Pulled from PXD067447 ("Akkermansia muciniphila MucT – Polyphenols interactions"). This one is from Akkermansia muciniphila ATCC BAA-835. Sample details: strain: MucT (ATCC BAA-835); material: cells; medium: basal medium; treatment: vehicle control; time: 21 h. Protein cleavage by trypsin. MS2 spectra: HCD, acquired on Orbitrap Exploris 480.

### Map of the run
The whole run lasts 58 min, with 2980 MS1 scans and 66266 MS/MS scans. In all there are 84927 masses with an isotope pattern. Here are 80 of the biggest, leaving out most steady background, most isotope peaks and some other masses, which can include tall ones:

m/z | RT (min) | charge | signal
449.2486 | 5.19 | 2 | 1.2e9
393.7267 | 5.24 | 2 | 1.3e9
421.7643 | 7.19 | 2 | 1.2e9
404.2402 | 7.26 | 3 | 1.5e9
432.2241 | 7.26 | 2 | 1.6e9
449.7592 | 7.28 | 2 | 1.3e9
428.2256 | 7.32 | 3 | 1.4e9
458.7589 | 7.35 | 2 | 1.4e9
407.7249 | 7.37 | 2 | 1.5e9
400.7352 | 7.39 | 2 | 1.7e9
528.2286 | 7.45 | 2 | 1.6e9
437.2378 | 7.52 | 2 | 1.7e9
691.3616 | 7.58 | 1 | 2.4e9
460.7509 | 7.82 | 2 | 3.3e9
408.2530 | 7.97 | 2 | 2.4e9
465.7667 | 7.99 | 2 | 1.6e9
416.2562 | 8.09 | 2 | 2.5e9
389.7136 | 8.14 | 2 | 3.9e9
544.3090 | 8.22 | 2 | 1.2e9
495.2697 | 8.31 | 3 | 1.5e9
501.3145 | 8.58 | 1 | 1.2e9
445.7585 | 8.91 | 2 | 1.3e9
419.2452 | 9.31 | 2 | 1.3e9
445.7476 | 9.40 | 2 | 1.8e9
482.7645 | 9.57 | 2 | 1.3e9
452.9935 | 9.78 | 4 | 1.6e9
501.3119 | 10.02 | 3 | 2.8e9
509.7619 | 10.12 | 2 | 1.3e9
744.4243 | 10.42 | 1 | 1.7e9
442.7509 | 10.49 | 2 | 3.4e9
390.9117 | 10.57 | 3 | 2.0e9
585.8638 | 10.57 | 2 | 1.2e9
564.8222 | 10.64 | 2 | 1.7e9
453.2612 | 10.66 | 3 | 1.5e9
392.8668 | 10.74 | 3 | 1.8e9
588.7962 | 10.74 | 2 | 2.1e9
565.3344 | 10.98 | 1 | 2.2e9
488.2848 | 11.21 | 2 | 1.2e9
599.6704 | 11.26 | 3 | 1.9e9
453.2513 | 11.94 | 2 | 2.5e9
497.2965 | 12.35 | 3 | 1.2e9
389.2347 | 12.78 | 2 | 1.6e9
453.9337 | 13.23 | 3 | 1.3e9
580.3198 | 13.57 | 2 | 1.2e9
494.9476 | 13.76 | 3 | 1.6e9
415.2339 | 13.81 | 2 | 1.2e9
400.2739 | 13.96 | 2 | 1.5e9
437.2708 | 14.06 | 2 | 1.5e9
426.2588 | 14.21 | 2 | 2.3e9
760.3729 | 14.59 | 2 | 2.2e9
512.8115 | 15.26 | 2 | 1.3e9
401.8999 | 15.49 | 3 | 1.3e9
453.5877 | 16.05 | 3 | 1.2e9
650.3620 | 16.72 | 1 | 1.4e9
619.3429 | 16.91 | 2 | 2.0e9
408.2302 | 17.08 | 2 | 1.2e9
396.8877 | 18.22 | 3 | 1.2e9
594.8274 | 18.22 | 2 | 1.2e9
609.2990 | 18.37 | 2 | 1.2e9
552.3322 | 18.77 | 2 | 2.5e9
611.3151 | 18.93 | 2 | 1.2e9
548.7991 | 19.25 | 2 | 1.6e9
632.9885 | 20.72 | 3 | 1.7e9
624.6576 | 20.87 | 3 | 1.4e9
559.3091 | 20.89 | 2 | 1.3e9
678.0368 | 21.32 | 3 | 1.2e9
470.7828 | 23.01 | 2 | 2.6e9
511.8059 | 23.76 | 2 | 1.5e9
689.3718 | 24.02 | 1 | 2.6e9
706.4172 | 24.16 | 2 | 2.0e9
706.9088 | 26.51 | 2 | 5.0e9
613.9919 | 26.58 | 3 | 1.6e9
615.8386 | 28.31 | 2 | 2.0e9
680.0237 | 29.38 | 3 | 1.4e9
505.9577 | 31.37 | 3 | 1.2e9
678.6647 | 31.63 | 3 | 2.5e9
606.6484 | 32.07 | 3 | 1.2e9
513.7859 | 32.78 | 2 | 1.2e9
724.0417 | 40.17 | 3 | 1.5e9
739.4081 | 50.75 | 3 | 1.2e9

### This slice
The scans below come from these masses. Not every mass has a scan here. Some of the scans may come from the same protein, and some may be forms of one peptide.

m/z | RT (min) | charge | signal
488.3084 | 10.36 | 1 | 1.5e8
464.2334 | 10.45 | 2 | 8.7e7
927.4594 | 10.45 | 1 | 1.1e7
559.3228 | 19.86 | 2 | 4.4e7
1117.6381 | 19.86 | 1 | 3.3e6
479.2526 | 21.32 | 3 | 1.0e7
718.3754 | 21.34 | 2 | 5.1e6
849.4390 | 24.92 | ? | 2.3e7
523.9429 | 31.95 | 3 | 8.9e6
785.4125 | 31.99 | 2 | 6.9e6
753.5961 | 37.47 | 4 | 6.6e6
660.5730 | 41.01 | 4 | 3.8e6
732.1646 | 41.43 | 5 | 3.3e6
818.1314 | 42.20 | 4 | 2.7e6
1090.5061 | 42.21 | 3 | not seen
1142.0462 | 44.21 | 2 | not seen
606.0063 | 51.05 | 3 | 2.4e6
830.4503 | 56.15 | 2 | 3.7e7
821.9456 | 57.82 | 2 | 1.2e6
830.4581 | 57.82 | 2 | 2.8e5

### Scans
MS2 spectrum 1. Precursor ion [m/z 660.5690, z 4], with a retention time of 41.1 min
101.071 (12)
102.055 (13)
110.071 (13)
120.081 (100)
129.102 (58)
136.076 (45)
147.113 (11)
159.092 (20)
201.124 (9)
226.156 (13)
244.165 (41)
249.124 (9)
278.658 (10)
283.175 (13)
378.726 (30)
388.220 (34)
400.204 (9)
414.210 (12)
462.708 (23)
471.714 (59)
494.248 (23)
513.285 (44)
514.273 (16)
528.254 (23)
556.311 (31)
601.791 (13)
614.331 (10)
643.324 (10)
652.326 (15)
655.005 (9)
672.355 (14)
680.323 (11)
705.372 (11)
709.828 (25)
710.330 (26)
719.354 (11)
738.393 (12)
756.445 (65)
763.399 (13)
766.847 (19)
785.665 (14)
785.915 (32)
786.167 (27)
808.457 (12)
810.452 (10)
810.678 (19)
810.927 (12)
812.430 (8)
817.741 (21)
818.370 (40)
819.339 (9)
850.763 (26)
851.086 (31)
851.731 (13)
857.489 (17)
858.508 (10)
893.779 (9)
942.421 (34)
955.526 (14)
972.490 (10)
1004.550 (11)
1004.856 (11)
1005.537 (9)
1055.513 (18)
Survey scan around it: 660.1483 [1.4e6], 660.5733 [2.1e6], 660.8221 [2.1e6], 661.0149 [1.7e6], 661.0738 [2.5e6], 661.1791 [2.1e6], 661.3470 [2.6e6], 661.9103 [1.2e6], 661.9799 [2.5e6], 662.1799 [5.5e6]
Ranking: {"EARHWFDIFTDNCFTPGKMVPK": "99%"}
From: N-acylglucosamine 2-epimerase (Amuc_1947, B2UNP4)
Peak identities: {"a1+": 102.06, "immonium H": 110.07, "immonium F": 120.08, "y1-H2O+": 129.10, "y1+": 147.11, "immonium W": 159.09, "y2-H2O+": 226.16, "y2+": 244.17, "int. FT": 249.12, "int. PGK": 283.18, "y7++": 378.73, "b7-H2O++": 462.71, "b7++": 471.71, "b4+": 494.25, "int. PGKMV": 513.29, "b8++": 528.25, "b9++": 601.79, "b5+": 680.32, "b11++": 709.83, "y13-H2O++": 710.33, "y13++": 719.35, "y7+": 756.45, "b12++": 766.85, "y8+": 857.49, "b7+": 942.42, "y9+": 1004.55, "b8+": 1055.51}

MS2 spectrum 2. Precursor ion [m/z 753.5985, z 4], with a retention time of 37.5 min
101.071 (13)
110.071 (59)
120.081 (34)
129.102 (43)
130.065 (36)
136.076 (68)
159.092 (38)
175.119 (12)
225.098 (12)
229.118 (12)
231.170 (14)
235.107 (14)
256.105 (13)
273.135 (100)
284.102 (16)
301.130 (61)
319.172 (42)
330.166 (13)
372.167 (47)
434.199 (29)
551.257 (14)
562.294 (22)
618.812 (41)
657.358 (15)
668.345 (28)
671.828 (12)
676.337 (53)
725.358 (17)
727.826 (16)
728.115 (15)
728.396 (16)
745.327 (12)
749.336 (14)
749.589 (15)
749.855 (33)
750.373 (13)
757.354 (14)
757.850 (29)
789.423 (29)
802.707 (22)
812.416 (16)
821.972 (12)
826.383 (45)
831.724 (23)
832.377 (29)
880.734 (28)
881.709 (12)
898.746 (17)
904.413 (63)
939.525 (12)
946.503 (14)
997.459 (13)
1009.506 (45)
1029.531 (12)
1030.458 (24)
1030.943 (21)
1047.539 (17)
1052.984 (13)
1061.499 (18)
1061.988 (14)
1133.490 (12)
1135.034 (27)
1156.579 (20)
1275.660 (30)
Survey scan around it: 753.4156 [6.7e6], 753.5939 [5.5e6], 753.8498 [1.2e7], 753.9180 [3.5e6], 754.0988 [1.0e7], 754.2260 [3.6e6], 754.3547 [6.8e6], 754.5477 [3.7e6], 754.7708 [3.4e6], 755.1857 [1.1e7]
Ranking: {"NWAFSHFQDVQHGDWFGYLNKDGSR": "99%"}
From: N-acylglucosamine 2-epimerase (Amuc_1947, B2UNP4)
Peak identities: {"immonium Q": 101.07, "immonium H": 110.07, "immonium F": 120.08, "immonium Y": 136.08, "immonium W": 159.09, "y1+": 175.12, "int. SH": 225.10, "int. FS": 235.11, "a2+": 273.14, "b2-NH3+": 284.10, "b2+": 301.13, "y3+": 319.17, "b3+": 372.17, "y4+": 434.20, "y14+++": 551.26, "y5+": 562.29, "y11++": 671.83, "y6+": 676.34, "b12++": 749.34, "y13++": 757.85, "y7+": 789.42, "y20+++": 802.71, "y14++": 826.38, "y21+++": 831.72, "y22+++": 880.73, "y23+++": 904.41, "y17++": 997.46, "y9+": 1009.51, "b17++": 1030.46, "y18-NH3++": 1052.98, "y18++": 1061.50, "b9+": 1133.49, "y19++": 1135.03, "y10+": 1156.58}

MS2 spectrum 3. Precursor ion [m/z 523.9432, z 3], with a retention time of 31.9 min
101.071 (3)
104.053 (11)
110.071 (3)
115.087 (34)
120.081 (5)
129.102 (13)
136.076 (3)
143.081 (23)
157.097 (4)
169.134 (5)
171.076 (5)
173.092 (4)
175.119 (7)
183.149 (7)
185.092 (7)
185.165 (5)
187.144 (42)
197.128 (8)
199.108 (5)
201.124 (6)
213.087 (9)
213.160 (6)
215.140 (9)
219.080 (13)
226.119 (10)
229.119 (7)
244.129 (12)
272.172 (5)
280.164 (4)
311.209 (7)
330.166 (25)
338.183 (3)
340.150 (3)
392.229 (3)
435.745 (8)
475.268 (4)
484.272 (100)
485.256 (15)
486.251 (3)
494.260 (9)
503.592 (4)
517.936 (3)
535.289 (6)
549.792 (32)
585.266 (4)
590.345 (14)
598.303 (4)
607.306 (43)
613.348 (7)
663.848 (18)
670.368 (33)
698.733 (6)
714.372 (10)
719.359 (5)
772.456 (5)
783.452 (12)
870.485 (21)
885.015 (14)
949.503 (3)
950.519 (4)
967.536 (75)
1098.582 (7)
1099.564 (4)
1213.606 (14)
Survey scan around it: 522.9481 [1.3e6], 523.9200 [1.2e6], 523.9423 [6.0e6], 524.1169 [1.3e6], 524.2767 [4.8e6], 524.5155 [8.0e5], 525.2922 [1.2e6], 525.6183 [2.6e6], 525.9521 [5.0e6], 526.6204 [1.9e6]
Ranking: {"AATLDMPSLGKFYR": "99%"}
From: N-acylglucosamine 2-epimerase (Amuc_1947, B2UNP4)
Peak identities: {"immonium M": 104.05, "a2+": 115.09, "immonium F": 120.08, "immonium Y": 136.08, "b2+": 143.08, "int. PS-CO": 157.10, "int. AT": 173.09, "y1+": 175.12, "int. PS": 185.09, "int. TL-CO": 187.14, "int. TL-H2O": 197.13, "int. SL": 201.12, "int. TL": 215.14, "b3-H2O+": 226.12, "int. LD": 229.12, "b3+": 244.13, "int. TLD": 330.17, "y2+": 338.18, "y6++": 392.23, "y7++": 435.75, "y8-H2O++": 475.27, "y8++": 484.27, "y3+": 485.26, "precursor-H2O+++": 517.94, "y9++": 549.79, "b6-H2O+": 585.27, "y10-H2O++": 598.30, "y10++": 607.31, "y4+": 613.35, "y11++": 663.85, "y5+": 670.37, "y12++": 714.37, "y6+": 783.45, "y7+": 870.49, "y8-NH3+": 950.52, "y8+": 967.54, "y9+": 1098.58, "y10+": 1213.61}

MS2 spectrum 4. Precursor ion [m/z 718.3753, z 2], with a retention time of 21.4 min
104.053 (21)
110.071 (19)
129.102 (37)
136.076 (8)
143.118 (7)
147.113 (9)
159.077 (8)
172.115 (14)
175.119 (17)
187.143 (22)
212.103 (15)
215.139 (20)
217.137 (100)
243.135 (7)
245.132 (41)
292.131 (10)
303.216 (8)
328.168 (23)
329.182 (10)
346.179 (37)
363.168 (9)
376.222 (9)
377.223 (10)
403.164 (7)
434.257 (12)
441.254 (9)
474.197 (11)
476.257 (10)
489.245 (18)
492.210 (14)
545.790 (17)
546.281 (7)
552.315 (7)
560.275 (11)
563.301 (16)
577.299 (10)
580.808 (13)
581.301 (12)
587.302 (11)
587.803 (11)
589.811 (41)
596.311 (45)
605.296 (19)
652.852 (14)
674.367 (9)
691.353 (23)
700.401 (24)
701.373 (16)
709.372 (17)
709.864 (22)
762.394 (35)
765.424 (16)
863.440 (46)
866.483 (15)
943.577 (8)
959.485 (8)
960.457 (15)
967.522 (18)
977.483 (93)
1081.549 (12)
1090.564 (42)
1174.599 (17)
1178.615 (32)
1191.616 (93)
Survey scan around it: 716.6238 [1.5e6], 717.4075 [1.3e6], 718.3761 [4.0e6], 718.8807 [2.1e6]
Ranking: {"MITLNTAQEMRK": "99%"}
From: N-acylglucosamine 2-epimerase (Amuc_1947, B2UNP4)
Peak identities: {"immonium M": 104.05, "y1-H2O+": 129.10, "y1+": 147.11, "int. IT-CO": 187.14, "int. IT": 215.14, "a2+": 217.14, "b2+": 245.13, "y2+": 303.22, "b3-H2O+": 328.17, "int. TLN": 329.18, "b3+": 346.18, "y3+": 434.26, "b4-H2O+": 441.25, "y8++": 489.25, "y9++": 545.79, "y4+": 563.30, "y10-H2O++": 587.30, "y10-NH3++": 587.80, "y10++": 596.31, "y11++": 652.85, "y5+": 691.35, "precursor-H2O++": 709.37, "precursor-NH3++": 709.86, "y6+": 762.39, "y7+": 863.44, "y8-H2O+": 959.49, "y8-NH3+": 960.46, "y8+": 977.48, "y9+": 1090.56, "y10-NH3+": 1174.60, "y10+": 1191.62}

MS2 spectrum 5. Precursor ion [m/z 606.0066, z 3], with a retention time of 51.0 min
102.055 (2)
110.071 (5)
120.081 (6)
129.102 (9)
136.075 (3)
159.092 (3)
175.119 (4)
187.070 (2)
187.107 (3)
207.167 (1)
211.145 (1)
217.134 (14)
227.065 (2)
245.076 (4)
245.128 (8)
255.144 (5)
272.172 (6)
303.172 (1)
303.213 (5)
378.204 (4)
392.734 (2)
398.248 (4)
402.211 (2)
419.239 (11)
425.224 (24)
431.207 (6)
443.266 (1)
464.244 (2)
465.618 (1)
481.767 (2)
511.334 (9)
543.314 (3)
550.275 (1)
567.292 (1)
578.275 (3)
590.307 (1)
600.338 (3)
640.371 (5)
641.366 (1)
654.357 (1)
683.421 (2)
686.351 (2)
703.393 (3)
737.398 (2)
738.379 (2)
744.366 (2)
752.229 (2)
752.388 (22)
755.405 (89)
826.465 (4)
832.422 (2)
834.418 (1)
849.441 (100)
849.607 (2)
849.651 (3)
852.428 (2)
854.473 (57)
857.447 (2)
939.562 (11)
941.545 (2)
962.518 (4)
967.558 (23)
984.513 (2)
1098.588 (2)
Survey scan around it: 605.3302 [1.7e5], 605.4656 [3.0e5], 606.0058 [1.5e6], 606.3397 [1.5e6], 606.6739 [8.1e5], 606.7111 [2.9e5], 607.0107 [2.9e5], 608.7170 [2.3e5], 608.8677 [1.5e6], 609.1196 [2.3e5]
Ranking: {"RQLLEDVLPFWFPR": "90%"}
From: N-acylglucosamine 2-epimerase (Amuc_1947, B2UNP4)
Peak identities: {"immonium E": 102.06, "immonium F": 120.08, "immonium W": 159.09, "y1+": 175.12, "int. LP": 211.15, "int. PF-CO": 217.13, "int. ED-H2O": 227.07, "int. ED": 245.08, "int. PF": 245.13, "y2-NH3+": 255.14, "y2+": 272.17, "b6++": 378.20, "b3+": 398.25, "y3-NH3+": 402.21, "y3+": 419.24, "y6++": 425.22, "int. PFW": 431.21, "y7++": 481.77, "b4+": 511.33, "int. PFWF": 578.28, "b5+": 640.37, "b6-H2O+": 737.40, "b6-NH3+": 738.38, "y5+": 752.39, "b6+": 755.41, "y6-NH3+": 832.42, "y6+": 849.44, "b7+": 854.47, "a8+": 939.56, "y7+": 962.52, "b8+": 967.56}

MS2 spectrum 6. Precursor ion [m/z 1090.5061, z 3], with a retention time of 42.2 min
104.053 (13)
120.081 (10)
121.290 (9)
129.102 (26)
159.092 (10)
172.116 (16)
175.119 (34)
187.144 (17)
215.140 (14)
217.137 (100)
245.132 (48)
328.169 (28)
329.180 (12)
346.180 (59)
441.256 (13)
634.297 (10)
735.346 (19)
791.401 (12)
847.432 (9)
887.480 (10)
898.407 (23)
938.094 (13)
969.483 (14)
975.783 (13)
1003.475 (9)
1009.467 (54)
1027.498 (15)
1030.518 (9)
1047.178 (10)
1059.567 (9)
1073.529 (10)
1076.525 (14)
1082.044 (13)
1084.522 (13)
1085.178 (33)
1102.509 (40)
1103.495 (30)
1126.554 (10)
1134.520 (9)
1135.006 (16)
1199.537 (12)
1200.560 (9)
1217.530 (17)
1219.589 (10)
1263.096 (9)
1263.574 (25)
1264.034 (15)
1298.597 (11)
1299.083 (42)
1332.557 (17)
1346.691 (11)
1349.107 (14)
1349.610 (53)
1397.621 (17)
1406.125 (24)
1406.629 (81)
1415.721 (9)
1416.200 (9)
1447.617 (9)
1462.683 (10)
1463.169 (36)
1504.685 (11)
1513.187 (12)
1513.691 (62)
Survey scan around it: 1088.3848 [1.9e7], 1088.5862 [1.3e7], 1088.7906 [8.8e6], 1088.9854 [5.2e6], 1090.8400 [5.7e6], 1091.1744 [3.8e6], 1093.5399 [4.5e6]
Compared with scan 4, this peptide measures about 1833.76 Da heavier. Shared peaks include that scan's b2+ and b3+. Shifted by that mass, divided by the ion's charge: scan 4's y8++ to 1406.13 (y23++ here), y9++ to 1462.68 (y24++ here), y10++ to 1513.19 (y25++ here).
Ranking: {"MITLNTAQEMRKYLEDDDGFYTGWTDR": "99%"}
From: N-acylglucosamine 2-epimerase (Amuc_1947, B2UNP4)
Peak identities: {"immonium M": 104.05, "immonium F": 120.08, "immonium W": 159.09, "y1+": 175.12, "int. IT-CO": 187.14, "int. IT": 215.14, "a2+": 217.14, "b2+": 245.13, "b3-H2O+": 328.17, "b3+": 346.18, "b4-H2O+": 441.26, "y5+": 634.30, "y6+": 735.35, "b14++": 847.43, "y7+": 898.41, "b16++": 969.48, "b18++": 1084.52, "y9+": 1102.51, "y18++": 1134.52, "y10-H2O+": 1199.54, "y10+": 1217.53, "y21++": 1298.60, "y11+": 1332.56, "y22++": 1349.11, "y23-NH3++": 1397.62, "y23++": 1406.13, "y24++": 1462.68, "y25-NH3++": 1504.69, "y25++": 1513.19}

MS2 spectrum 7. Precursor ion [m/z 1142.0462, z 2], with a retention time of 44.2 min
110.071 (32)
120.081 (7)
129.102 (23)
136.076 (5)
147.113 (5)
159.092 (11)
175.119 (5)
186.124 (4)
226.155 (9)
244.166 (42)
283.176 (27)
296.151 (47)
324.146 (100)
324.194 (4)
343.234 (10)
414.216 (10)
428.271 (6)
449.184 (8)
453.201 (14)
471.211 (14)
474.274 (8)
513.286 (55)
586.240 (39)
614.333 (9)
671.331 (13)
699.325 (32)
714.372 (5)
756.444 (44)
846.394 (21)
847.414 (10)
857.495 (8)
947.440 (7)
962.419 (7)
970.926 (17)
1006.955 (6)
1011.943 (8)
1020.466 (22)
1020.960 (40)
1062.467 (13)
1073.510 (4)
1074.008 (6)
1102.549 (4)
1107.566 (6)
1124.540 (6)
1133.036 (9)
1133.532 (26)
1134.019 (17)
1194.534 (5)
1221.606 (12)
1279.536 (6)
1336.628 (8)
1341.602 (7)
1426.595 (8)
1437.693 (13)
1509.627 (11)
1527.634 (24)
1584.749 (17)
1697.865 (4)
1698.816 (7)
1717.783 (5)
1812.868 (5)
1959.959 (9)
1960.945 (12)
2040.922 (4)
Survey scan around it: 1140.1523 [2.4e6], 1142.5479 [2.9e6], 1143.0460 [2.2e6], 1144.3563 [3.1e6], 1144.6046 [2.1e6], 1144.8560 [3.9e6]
Against scan 1, the neutral mass is about 356.17 Da lighter. The peaks in common include scan 1's y1+, y2+, y7+ and y8+. Moved by the same mass: scan 1's b5+ to 324.15 (b2+ here), b7+ to 586.24 (b4+ here).
Ranking: {"HWFDIFTDNCFTPGKMVPK": "99%"}
From: N-acylglucosamine 2-epimerase (Amuc_1947, B2UNP4)
Peak identities: {"immonium H": 110.07, "immonium F": 120.08, "y1-H2O+": 129.10, "y1+": 147.11, "immonium W": 159.09, "int. GK": 186.12, "y2-H2O+": 226.16, "y2+": 244.17, "int. PGK": 283.18, "a2+": 296.15, "b2+": 324.15, "y3+": 343.23, "int. PGKM": 414.22, "int. WFD": 449.18, "b3-H2O+": 453.20, "b3+": 471.21, "y4+": 474.27, "int. PGKMV": 513.29, "b4+": 586.24, "a5+": 671.33, "b5+": 699.33, "y7+": 756.44, "b6+": 846.39, "y8+": 857.50, "b7+": 947.44, "b16-NH3++": 962.42, "b16++": 970.93, "b17-NH3++": 1011.94, "b17++": 1020.47, "b17++ 13C": 1020.96, "b8+": 1062.47, "y18++": 1073.51, "y18++ 13C": 1074.01, "y10+": 1107.57, "precursor-H2O++": 1133.04, "precursor-NH3++": 1133.53, "y11+": 1221.61, "y12+": 1336.63, "b11+": 1426.60, "y13+": 1437.69, "b12-H2O+": 1509.63, "b12+": 1527.63, "y14+": 1584.75, "y16+": 1812.87}

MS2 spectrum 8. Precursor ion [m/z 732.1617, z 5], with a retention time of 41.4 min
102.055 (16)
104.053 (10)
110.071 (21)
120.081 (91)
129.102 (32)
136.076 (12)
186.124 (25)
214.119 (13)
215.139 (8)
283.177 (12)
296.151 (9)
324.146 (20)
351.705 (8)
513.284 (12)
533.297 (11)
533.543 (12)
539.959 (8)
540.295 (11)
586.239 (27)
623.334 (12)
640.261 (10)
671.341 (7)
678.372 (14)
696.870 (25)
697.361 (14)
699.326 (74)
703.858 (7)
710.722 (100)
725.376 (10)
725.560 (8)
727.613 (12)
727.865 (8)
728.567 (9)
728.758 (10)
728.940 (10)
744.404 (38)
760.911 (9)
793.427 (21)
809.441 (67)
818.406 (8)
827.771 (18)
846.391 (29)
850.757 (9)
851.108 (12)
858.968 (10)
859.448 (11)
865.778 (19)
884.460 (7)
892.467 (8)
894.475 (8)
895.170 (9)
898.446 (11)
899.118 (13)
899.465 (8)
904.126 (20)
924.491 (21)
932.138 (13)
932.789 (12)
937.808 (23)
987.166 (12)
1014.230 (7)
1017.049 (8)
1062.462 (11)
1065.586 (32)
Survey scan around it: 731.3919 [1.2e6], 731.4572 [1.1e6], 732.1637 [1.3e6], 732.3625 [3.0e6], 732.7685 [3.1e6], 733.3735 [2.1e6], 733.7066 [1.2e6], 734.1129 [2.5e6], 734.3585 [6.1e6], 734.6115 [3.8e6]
Compared with scan 7, this peptide measures about 1373.69 Da heavier. Recurring here: scan 7's b2+, b4+, b5+, b6+ and b8+.
Ranking: {"HWFDIFTDNCFTPGKMVPKFTGERPTTGLGTR": "99%"}
From: N-acylglucosamine 2-epimerase (Amuc_1947, B2UNP4)
Peak identities: {"immonium E": 102.06, "immonium M": 104.05, "immonium H": 110.07, "immonium F": 120.08, "int. GK": 186.12, "int. PGK": 283.18, "a2+": 296.15, "b2+": 324.15, "int. PGKMV": 513.28, "y15+++": 539.96, "y15+++ 13C": 540.30, "b4+": 586.24, "y12++": 623.33, "b10++": 640.26, "y19+++": 678.37, "y13++": 696.87, "b5+": 699.33, "y20+++": 710.72, "precursor-H2O^5": 728.57, "precursor-NH3^5": 728.76, "y21+++": 744.40, "y14++": 760.91, "y22+++": 793.43, "y15++": 809.44, "y23+++": 827.77, "b6+": 846.39, "y16++": 858.97, "y24+++": 865.78, "y25+++": 904.13, "y17++": 924.49, "y26+++": 937.81, "y19++": 1017.05, "b8+": 1062.46, "y20++": 1065.59}

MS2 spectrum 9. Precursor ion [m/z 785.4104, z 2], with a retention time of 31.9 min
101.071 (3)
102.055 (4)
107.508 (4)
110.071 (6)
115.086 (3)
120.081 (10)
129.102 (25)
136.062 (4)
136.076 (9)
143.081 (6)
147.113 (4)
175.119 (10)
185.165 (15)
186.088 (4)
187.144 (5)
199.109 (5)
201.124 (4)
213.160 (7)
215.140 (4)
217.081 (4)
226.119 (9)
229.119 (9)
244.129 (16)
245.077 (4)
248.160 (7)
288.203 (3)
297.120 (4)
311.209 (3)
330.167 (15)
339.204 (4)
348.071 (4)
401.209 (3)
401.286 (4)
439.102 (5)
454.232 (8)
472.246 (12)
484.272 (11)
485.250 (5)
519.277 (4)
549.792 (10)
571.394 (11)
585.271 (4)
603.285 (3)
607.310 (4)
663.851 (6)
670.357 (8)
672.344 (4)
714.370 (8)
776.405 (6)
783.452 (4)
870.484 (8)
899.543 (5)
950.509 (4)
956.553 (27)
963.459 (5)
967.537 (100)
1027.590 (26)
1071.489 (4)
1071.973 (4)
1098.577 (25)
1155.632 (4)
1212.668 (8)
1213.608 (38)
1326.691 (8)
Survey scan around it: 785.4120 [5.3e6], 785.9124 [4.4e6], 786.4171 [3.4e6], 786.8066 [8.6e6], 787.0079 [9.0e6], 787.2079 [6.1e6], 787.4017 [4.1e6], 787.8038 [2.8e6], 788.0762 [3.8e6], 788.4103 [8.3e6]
Same neutral mass as scan 3, in a different charge state and at about the same time. Shared peaks include scan 3's y8+, y8++, y9+, y9++, y10+, y10++, y11++ and y12++.
Ranking: {"AATLDMPSLGKFYR": "99%"}
From: N-acylglucosamine 2-epimerase (Amuc_1947, B2UNP4)
Peak identities: {"a2+": 115.09, "immonium F": 120.08, "immonium Y": 136.08, "b2+": 143.08, "y1+": 175.12, "int. TL-CO": 187.14, "int. SL": 201.12, "int. TL": 215.14, "b3-H2O+": 226.12, "int. LD": 229.12, "b3+": 244.13, "int. TLD": 330.17, "b4-H2O+": 339.20, "b5-H2O+": 454.23, "b5+": 472.25, "y8++": 484.27, "y3+": 485.25, "y9++": 549.79, "b6-H2O+": 585.27, "b6+": 603.29, "y10++": 607.31, "y11++": 663.85, "y12++": 714.37, "precursor-H2O++": 776.41, "y6+": 783.45, "y7+": 870.48, "y8-NH3+": 950.51, "y8+": 967.54, "y9+": 1098.58, "y10+": 1213.61, "y11+": 1326.69}

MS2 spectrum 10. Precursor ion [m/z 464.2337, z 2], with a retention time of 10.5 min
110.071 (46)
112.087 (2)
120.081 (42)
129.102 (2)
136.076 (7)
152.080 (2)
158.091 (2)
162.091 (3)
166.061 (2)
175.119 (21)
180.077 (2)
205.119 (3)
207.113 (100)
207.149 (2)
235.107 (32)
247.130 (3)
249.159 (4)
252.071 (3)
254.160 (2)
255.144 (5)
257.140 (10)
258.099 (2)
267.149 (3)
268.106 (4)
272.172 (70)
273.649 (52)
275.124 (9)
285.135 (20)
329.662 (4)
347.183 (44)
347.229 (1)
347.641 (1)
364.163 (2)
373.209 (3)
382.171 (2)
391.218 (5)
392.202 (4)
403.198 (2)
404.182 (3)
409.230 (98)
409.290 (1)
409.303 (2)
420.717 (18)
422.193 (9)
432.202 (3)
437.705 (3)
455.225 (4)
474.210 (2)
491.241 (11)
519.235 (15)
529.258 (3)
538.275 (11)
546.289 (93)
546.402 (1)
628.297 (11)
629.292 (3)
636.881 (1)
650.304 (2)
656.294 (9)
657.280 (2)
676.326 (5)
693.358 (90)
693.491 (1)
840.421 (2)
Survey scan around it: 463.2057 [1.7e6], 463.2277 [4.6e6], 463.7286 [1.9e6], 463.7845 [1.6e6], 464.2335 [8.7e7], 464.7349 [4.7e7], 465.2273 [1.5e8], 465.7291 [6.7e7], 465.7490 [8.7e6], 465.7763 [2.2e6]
Ranking: {"SFFHHPR": "99%"}
From: N-acylglucosamine 2-epimerase (Amuc_1947, B2UNP4)
Peak identities: {"immonium H": 110.07, "immonium R-NH3": 112.09, "immonium F": 120.08, "y1-NH3+": 158.09, "y1+": 175.12, "a2+": 207.11, "b2+": 235.11, "int. HH-CO": 247.13, "y2-H2O+": 254.16, "y2-NH3+": 255.14, "int. FH-CO": 257.14, "y2+": 272.17, "y4++": 273.65, "int. HH": 275.12, "int. FH": 285.14, "y5++": 347.18, "b3-H2O+": 364.16, "y3-H2O+": 391.22, "y3-NH3+": 392.20, "y3+": 409.23, "y6++": 420.72, "int. FHH": 422.19, "int. FFH": 432.20, "precursor-H2O++": 455.23, "a4+": 491.24, "b4+": 519.24, "y4-NH3+": 529.26, "y4+": 546.29, "a5+": 628.30, "b5+": 656.29, "y5-NH3+": 676.33, "y5+": 693.36, "y6+": 840.42}

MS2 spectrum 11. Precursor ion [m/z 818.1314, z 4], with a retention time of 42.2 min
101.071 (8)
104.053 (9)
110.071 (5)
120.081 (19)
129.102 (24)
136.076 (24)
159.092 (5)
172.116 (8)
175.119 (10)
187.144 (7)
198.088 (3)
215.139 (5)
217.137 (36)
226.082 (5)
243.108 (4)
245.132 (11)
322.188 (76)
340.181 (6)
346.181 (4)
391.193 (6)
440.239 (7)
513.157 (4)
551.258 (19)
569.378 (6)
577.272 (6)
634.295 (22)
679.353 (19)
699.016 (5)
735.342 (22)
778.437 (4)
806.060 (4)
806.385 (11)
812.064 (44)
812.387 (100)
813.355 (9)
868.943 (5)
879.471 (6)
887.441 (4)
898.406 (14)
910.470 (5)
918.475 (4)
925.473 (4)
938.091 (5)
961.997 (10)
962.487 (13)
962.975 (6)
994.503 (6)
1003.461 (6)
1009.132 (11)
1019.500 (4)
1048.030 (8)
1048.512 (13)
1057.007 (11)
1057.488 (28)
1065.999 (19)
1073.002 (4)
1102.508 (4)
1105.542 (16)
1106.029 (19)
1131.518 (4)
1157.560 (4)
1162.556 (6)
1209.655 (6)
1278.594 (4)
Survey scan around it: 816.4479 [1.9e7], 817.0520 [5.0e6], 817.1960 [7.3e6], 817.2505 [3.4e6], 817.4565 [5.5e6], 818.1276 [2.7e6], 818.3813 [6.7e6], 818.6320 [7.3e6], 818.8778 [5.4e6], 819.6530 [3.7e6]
Same neutral mass as scan 6, at another charge and at about the same time. Recurring here: that scan's b2+, b3+, y1+, y5+, y6+ and y7+.
Ranking: {"MITLNTAQEMRKYLEDDDGFYTGWTDR": "90%"}
From: N-acylglucosamine 2-epimerase (Amuc_1947, B2UNP4)
Peak identities: {"immonium Q": 101.07, "immonium M": 104.05, "immonium F": 120.08, "immonium Y": 136.08, "immonium W": 159.09, "y1+": 175.12, "a2+": 217.14, "b2+": 245.13, "b3+": 346.18, "y3+": 391.19, "y4+": 577.27, "y5+": 634.30, "y6+": 735.34, "y7+": 898.41, "y25+++": 1009.13}

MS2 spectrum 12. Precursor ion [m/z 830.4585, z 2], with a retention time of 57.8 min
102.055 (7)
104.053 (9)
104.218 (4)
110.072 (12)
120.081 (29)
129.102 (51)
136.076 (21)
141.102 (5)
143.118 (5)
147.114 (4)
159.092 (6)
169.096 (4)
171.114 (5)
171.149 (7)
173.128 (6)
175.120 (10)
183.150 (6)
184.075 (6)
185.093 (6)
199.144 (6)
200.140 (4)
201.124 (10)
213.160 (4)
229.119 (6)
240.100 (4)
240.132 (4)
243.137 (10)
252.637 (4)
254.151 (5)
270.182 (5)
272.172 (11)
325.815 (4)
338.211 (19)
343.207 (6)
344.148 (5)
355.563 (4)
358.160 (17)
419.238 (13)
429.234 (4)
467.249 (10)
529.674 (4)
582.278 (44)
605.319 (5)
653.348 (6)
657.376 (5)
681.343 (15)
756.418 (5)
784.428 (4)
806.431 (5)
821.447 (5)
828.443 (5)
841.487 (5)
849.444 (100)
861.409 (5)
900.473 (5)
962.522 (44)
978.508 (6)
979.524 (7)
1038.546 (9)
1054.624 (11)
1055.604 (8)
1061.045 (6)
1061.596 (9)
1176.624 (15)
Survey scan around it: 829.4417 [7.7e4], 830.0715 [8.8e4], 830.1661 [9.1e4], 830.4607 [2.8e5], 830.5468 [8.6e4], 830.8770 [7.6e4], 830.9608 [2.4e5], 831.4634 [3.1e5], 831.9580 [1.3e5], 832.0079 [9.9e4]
Against scan 5, this peptide measures about 156.10 Da lighter. Recurring here: scan 5's y1+, y2+, y3+, y6+ and y7+.
Ranking: {"QLLEDVLPFWFPR": "90%"}
From: N-acylglucosamine 2-epimerase (Amuc_1947, B2UNP4)
Peak identities: {"immonium E": 102.06, "immonium F": 120.08, "immonium W": 159.09, "y1+": 175.12, "int. VL": 213.16, "int. LE": 243.14, "y2+": 272.17, "b3-NH3+": 338.21, "int. EDV": 344.15, "int. LED": 358.16, "y3+": 419.24, "b4-NH3+": 467.25, "b5-NH3+": 582.28, "y4+": 605.32, "b6-NH3+": 681.34, "precursor-H2O++": 821.45, "y6+": 849.44, "y7+": 962.52, "b9-NH3+": 1038.55, "y8+": 1061.60, "y9+": 1176.62}

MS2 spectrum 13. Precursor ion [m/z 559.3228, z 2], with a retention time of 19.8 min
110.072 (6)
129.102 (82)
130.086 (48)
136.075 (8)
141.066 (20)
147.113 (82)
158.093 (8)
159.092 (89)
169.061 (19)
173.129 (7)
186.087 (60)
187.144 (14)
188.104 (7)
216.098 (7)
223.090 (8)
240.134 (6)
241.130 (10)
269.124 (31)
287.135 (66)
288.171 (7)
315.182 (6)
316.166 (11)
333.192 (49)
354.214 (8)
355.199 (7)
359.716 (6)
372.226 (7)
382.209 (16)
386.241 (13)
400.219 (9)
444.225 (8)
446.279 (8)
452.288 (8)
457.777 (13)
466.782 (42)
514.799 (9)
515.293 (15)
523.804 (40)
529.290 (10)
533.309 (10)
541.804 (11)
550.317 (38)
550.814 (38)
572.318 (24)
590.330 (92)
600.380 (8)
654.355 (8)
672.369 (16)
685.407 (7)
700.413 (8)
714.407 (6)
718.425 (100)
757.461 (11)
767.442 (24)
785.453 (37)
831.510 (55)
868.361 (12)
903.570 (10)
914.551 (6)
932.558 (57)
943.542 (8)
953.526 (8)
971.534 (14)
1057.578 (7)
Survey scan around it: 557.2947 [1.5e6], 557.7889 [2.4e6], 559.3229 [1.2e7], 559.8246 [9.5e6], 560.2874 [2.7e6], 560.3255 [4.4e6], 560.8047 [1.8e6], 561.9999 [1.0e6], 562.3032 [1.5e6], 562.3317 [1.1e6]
Ranking: {"ANTLKGSLWK": "99%"}
From: N-acylglucosamine 2-epimerase (Amuc_1947, B2UNP4)
Peak identities: {"y1-H2O+": 129.10, "y1-NH3+": 130.09, "y1+": 147.11, "a2+": 158.09, "immonium W": 159.09, "b2-NH3+": 169.06, "b2+": 186.09, "int. NT-CO": 188.10, "int. NT": 216.10, "b3-H2O+": 269.12, "b3+": 287.14, "y2-H2O+": 315.18, "y2-NH3+": 316.17, "y2+": 333.19, "y6++": 359.72, "a4+": 372.23, "b4-H2O+": 382.21, "int. LKGS": 386.24, "b4+": 400.22, "int. GSLW": 444.23, "y3+": 446.28, "y8-H2O++": 457.78, "y8++": 466.78, "y9-H2O++": 514.80, "y4-H2O+": 515.29, "y9++": 523.80, "y4+": 533.31, "precursor-H2O++": 550.32, "precursor-NH3++": 550.81, "y5-H2O+": 572.32, "y5+": 590.33, "b7-H2O+": 654.36, "b7+": 672.37, "y6-H2O+": 700.41, "y6+": 718.43, "a8+": 757.46, "b8-H2O+": 767.44, "b8+": 785.45, "y7+": 831.51, "y8-H2O+": 914.55, "y8+": 932.56, "a9+": 943.54, "b9-H2O+": 953.53, "b9+": 971.53}

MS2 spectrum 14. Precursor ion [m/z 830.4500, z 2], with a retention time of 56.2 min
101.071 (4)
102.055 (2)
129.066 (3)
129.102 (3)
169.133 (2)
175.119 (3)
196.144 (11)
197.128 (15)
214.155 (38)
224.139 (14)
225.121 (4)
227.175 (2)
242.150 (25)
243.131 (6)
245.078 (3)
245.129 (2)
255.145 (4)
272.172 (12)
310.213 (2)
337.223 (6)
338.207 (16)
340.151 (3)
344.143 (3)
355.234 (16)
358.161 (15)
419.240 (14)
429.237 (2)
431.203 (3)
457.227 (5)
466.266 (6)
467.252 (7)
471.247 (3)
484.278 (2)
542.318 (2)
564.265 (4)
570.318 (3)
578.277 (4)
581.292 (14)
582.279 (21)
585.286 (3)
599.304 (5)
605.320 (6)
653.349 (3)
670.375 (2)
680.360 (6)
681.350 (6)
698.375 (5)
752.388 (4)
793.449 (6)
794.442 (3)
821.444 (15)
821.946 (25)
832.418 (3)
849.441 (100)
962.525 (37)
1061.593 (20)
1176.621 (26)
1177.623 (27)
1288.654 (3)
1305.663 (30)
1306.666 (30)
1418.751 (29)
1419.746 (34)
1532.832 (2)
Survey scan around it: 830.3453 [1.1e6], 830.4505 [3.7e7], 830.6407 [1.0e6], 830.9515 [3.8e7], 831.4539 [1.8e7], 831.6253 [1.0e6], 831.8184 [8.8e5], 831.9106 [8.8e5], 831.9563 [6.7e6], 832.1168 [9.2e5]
The same precursor as scan 12, but 2 min earlier. Recurring here: that scan's y1+, y2+, y3+, y4+, y6+, y7+, y8+ and y9+.
Ranking: {"QLLEDVLPFWFPR": "99%"}
From: N-acylglucosamine 2-epimerase (Amuc_1947, B2UNP4)
Peak identities: {"a1+": 101.07, "immonium E": 102.06, "y1+": 175.12, "a2+": 214.16, "b2-H2O+": 224.14, "b2-NH3+": 225.12, "int. LL": 227.18, "b2+": 242.15, "int. ED": 245.08, "int. PF": 245.13, "y2-NH3+": 255.15, "y2+": 272.17, "int. VLP": 310.21, "b3-H2O+": 337.22, "b3-NH3+": 338.21, "int. LED-H2O": 340.15, "int. EDV": 344.14, "b3+": 355.23, "int. LED": 358.16, "y3+": 419.24, "int. LEDV": 457.23, "b4-H2O+": 466.27, "b4-NH3+": 467.25, "int. LLED": 471.25, "b4+": 484.28, "int. PFWF": 578.28, "b5-H2O+": 581.29, "b5-NH3+": 582.28, "b5+": 599.30, "y4+": 605.32, "a6+": 670.38, "b6-H2O+": 680.36, "b6-NH3+": 681.35, "b6+": 698.38, "y5+": 752.39, "b7-H2O+": 793.45, "precursor-H2O++": 821.44, "precursor-H2O++ 13C": 821.95, "y6-NH3+": 832.42, "y6+": 849.44, "y7+": 962.53, "y8+": 1061.59, "y9+": 1176.62, "y9+ 13C": 1177.62, "y10+": 1305.66, "y10+ 13C": 1306.67, "y11+": 1418.75, "y11+ 13C": 1419.75}

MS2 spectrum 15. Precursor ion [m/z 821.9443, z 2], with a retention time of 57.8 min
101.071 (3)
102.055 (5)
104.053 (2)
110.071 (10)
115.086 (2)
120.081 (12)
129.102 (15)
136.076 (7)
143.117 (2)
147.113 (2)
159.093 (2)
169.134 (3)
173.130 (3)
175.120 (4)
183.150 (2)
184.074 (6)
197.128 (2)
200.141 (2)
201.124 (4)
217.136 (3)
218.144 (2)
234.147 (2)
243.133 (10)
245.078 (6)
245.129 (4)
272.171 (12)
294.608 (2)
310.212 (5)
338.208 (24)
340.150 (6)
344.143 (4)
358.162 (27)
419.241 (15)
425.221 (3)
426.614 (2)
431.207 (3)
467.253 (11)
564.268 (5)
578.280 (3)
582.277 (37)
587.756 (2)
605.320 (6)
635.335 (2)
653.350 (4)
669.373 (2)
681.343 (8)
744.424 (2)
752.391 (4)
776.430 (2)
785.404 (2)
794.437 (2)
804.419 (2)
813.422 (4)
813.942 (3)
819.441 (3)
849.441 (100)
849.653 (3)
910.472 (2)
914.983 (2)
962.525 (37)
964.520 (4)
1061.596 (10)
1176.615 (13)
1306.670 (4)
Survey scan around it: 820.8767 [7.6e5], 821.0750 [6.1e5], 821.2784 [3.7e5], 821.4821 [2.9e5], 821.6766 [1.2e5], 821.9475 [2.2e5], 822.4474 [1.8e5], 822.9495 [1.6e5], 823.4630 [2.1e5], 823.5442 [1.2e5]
Compared with scan 14, this peptide measures about 17.01 Da lighter. The peaks in common include that scan's y2+, y3+, y4+, y5+, y6+, y7+, y8+ and y9+.
Ranking: {"[-17.0265]-QLLEDVLPFWFPR": "90%"}
From: N-acylglucosamine 2-epimerase (Amuc_1947, B2UNP4)
Peak identities: {"immonium Q": 101.07, "immonium E": 102.06, "immonium F": 120.08, "immonium W": 159.09, "y1+": 175.12, "a2+": 197.13, "int. PF-CO": 217.14, "int. LE": 243.13, "int. ED": 245.08, "int. PF": 245.13, "y2+": 272.17, "a3+": 310.21, "b3+": 338.21, "int. LED-H2O": 340.15, "int. EDV": 344.14, "int. LED": 358.16, "y3+": 419.24, "y6++": 425.22, "int. PFW": 431.21, "b4+": 467.25, "b5-H2O+": 564.27, "int. PFWF": 578.28, "b5+": 582.28, "y4+": 605.32, "a6+": 653.35, "b6+": 681.34, "y5+": 752.39, "b7-H2O+": 776.43, "b7+": 794.44, "precursor-NH3++": 813.42, "y6+": 849.44, "y7+": 962.53, "y8+": 1061.60, "y9+": 1176.62}

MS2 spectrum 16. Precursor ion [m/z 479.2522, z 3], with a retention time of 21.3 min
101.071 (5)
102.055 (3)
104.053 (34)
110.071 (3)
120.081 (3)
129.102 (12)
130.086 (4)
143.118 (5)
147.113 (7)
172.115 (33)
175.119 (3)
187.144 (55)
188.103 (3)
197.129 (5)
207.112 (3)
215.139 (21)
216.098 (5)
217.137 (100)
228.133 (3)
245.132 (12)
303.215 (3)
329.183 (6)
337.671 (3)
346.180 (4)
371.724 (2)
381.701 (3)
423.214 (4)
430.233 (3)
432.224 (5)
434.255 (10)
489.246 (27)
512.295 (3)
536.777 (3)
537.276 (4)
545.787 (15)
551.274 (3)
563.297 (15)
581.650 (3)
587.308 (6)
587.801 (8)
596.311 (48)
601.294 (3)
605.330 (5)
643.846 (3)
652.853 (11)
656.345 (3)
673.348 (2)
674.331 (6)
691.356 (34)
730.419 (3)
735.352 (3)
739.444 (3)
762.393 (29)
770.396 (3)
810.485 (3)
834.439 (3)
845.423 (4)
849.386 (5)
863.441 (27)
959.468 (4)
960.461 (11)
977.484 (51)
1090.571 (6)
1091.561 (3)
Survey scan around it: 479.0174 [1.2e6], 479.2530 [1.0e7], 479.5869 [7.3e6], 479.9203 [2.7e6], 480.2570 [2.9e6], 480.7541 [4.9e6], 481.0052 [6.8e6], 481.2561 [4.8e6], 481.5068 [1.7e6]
Same neutral mass as scan 4, in a different charge state and at about the same time. Shared peaks include that scan's y6+, y7+, y8+, y8++, y9+, y9++, y10++ and y11++.
Ranking: {"MITLNTAQEMRK": "99%"}
From: N-acylglucosamine 2-epimerase (Amuc_1947, B2UNP4)
Peak identities: {"immonium Q": 101.07, "immonium E": 102.06, "immonium M": 104.05, "y1-H2O+": 129.10, "y1-NH3+": 130.09, "y1+": 147.11, "int. IT-CO": 187.14, "int. NT-CO": 188.10, "int. IT-H2O": 197.13, "int. IT": 215.14, "int. NT": 216.10, "a2+": 217.14, "int. LN": 228.13, "b2+": 245.13, "y2+": 303.22, "int. TLN": 329.18, "y5-NH3++": 337.67, "b3+": 346.18, "y6++": 381.70, "int. TLNT": 430.23, "y7++": 432.22, "y3+": 434.26, "y8++": 489.25, "y9-H2O++": 536.78, "y9-NH3++": 537.28, "y9++": 545.79, "y4+": 563.30, "y10-H2O++": 587.31, "y10-NH3++": 587.80, "y10++": 596.31, "y11-H2O++": 643.85, "y11++": 652.85, "b6-H2O+": 656.35, "y5-H2O+": 673.35, "y5-NH3+": 674.33, "y5+": 691.36, "y6+": 762.39, "y7-H2O+": 845.42, "y7+": 863.44, "y8-H2O+": 959.47, "y8-NH3+": 960.46, "y8+": 977.48, "y9+": 1090.57}

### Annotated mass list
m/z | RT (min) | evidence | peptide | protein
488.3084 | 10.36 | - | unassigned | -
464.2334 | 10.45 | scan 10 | SFFHHPR | N-acylglucosamine 2-epimerase (B2UNP4)
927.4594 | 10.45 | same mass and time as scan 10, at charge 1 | SFFHHPR | N-acylglucosamine 2-epimerase (B2UNP4)
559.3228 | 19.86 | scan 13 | ANTLKGSLWK | N-acylglucosamine 2-epimerase (B2UNP4)
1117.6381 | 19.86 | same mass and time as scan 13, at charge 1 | ANTLKGSLWK | N-acylglucosamine 2-epimerase (B2UNP4)
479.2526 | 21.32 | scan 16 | MITLNTAQEMRK | N-acylglucosamine 2-epimerase (B2UNP4)
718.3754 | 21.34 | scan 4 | MITLNTAQEMRK | N-acylglucosamine 2-epimerase (B2UNP4)
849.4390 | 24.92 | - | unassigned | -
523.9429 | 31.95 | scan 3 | AATLDMPSLGKFYR | N-acylglucosamine 2-epimerase (B2UNP4)
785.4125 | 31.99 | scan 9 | AATLDMPSLGKFYR | N-acylglucosamine 2-epimerase (B2UNP4)
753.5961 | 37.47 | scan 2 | NWAFSHFQDVQHGDWFGYLNKDGSR | N-acylglucosamine 2-epimerase (B2UNP4)
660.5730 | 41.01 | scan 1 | EARHWFDIFTDNCFTPGKMVPK | N-acylglucosamine 2-epimerase (B2UNP4)
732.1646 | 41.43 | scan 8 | HWFDIFTDNCFTPGKMVPKFTGERPTTGLGTR | N-acylglucosamine 2-epimerase (B2UNP4)
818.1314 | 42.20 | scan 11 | MITLNTAQEMRKYLEDDDGFYTGWTDR | N-acylglucosamine 2-epimerase (B2UNP4)
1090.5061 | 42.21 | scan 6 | MITLNTAQEMRKYLEDDDGFYTGWTDR | N-acylglucosamine 2-epimerase (B2UNP4)
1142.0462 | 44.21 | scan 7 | HWFDIFTDNCFTPGKMVPK | N-acylglucosamine 2-epimerase (B2UNP4)
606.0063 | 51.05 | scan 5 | RQLLEDVLPFWFPR | N-acylglucosamine 2-epimerase (B2UNP4)
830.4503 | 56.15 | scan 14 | QLLEDVLPFWFPR | N-acylglucosamine 2-epimerase (B2UNP4)
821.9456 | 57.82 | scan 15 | [-17.0265]-QLLEDVLPFWFPR | N-acylglucosamine 2-epimerase (B2UNP4)
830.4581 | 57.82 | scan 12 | QLLEDVLPFWFPR | N-acylglucosamine 2-epimerase (B2UNP4)

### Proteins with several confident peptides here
- Scans 1, 2, 3, 4, 5, 6, 7, 8, 9, 10, 11, 12, 13, 14, 15 and 16: 11 peptides of N-acylglucosamine 2-epimerase (Amuc_1947, B2UNP4). These scans cover residues 2-29, 143-204 and 340-381 of its 393 residues.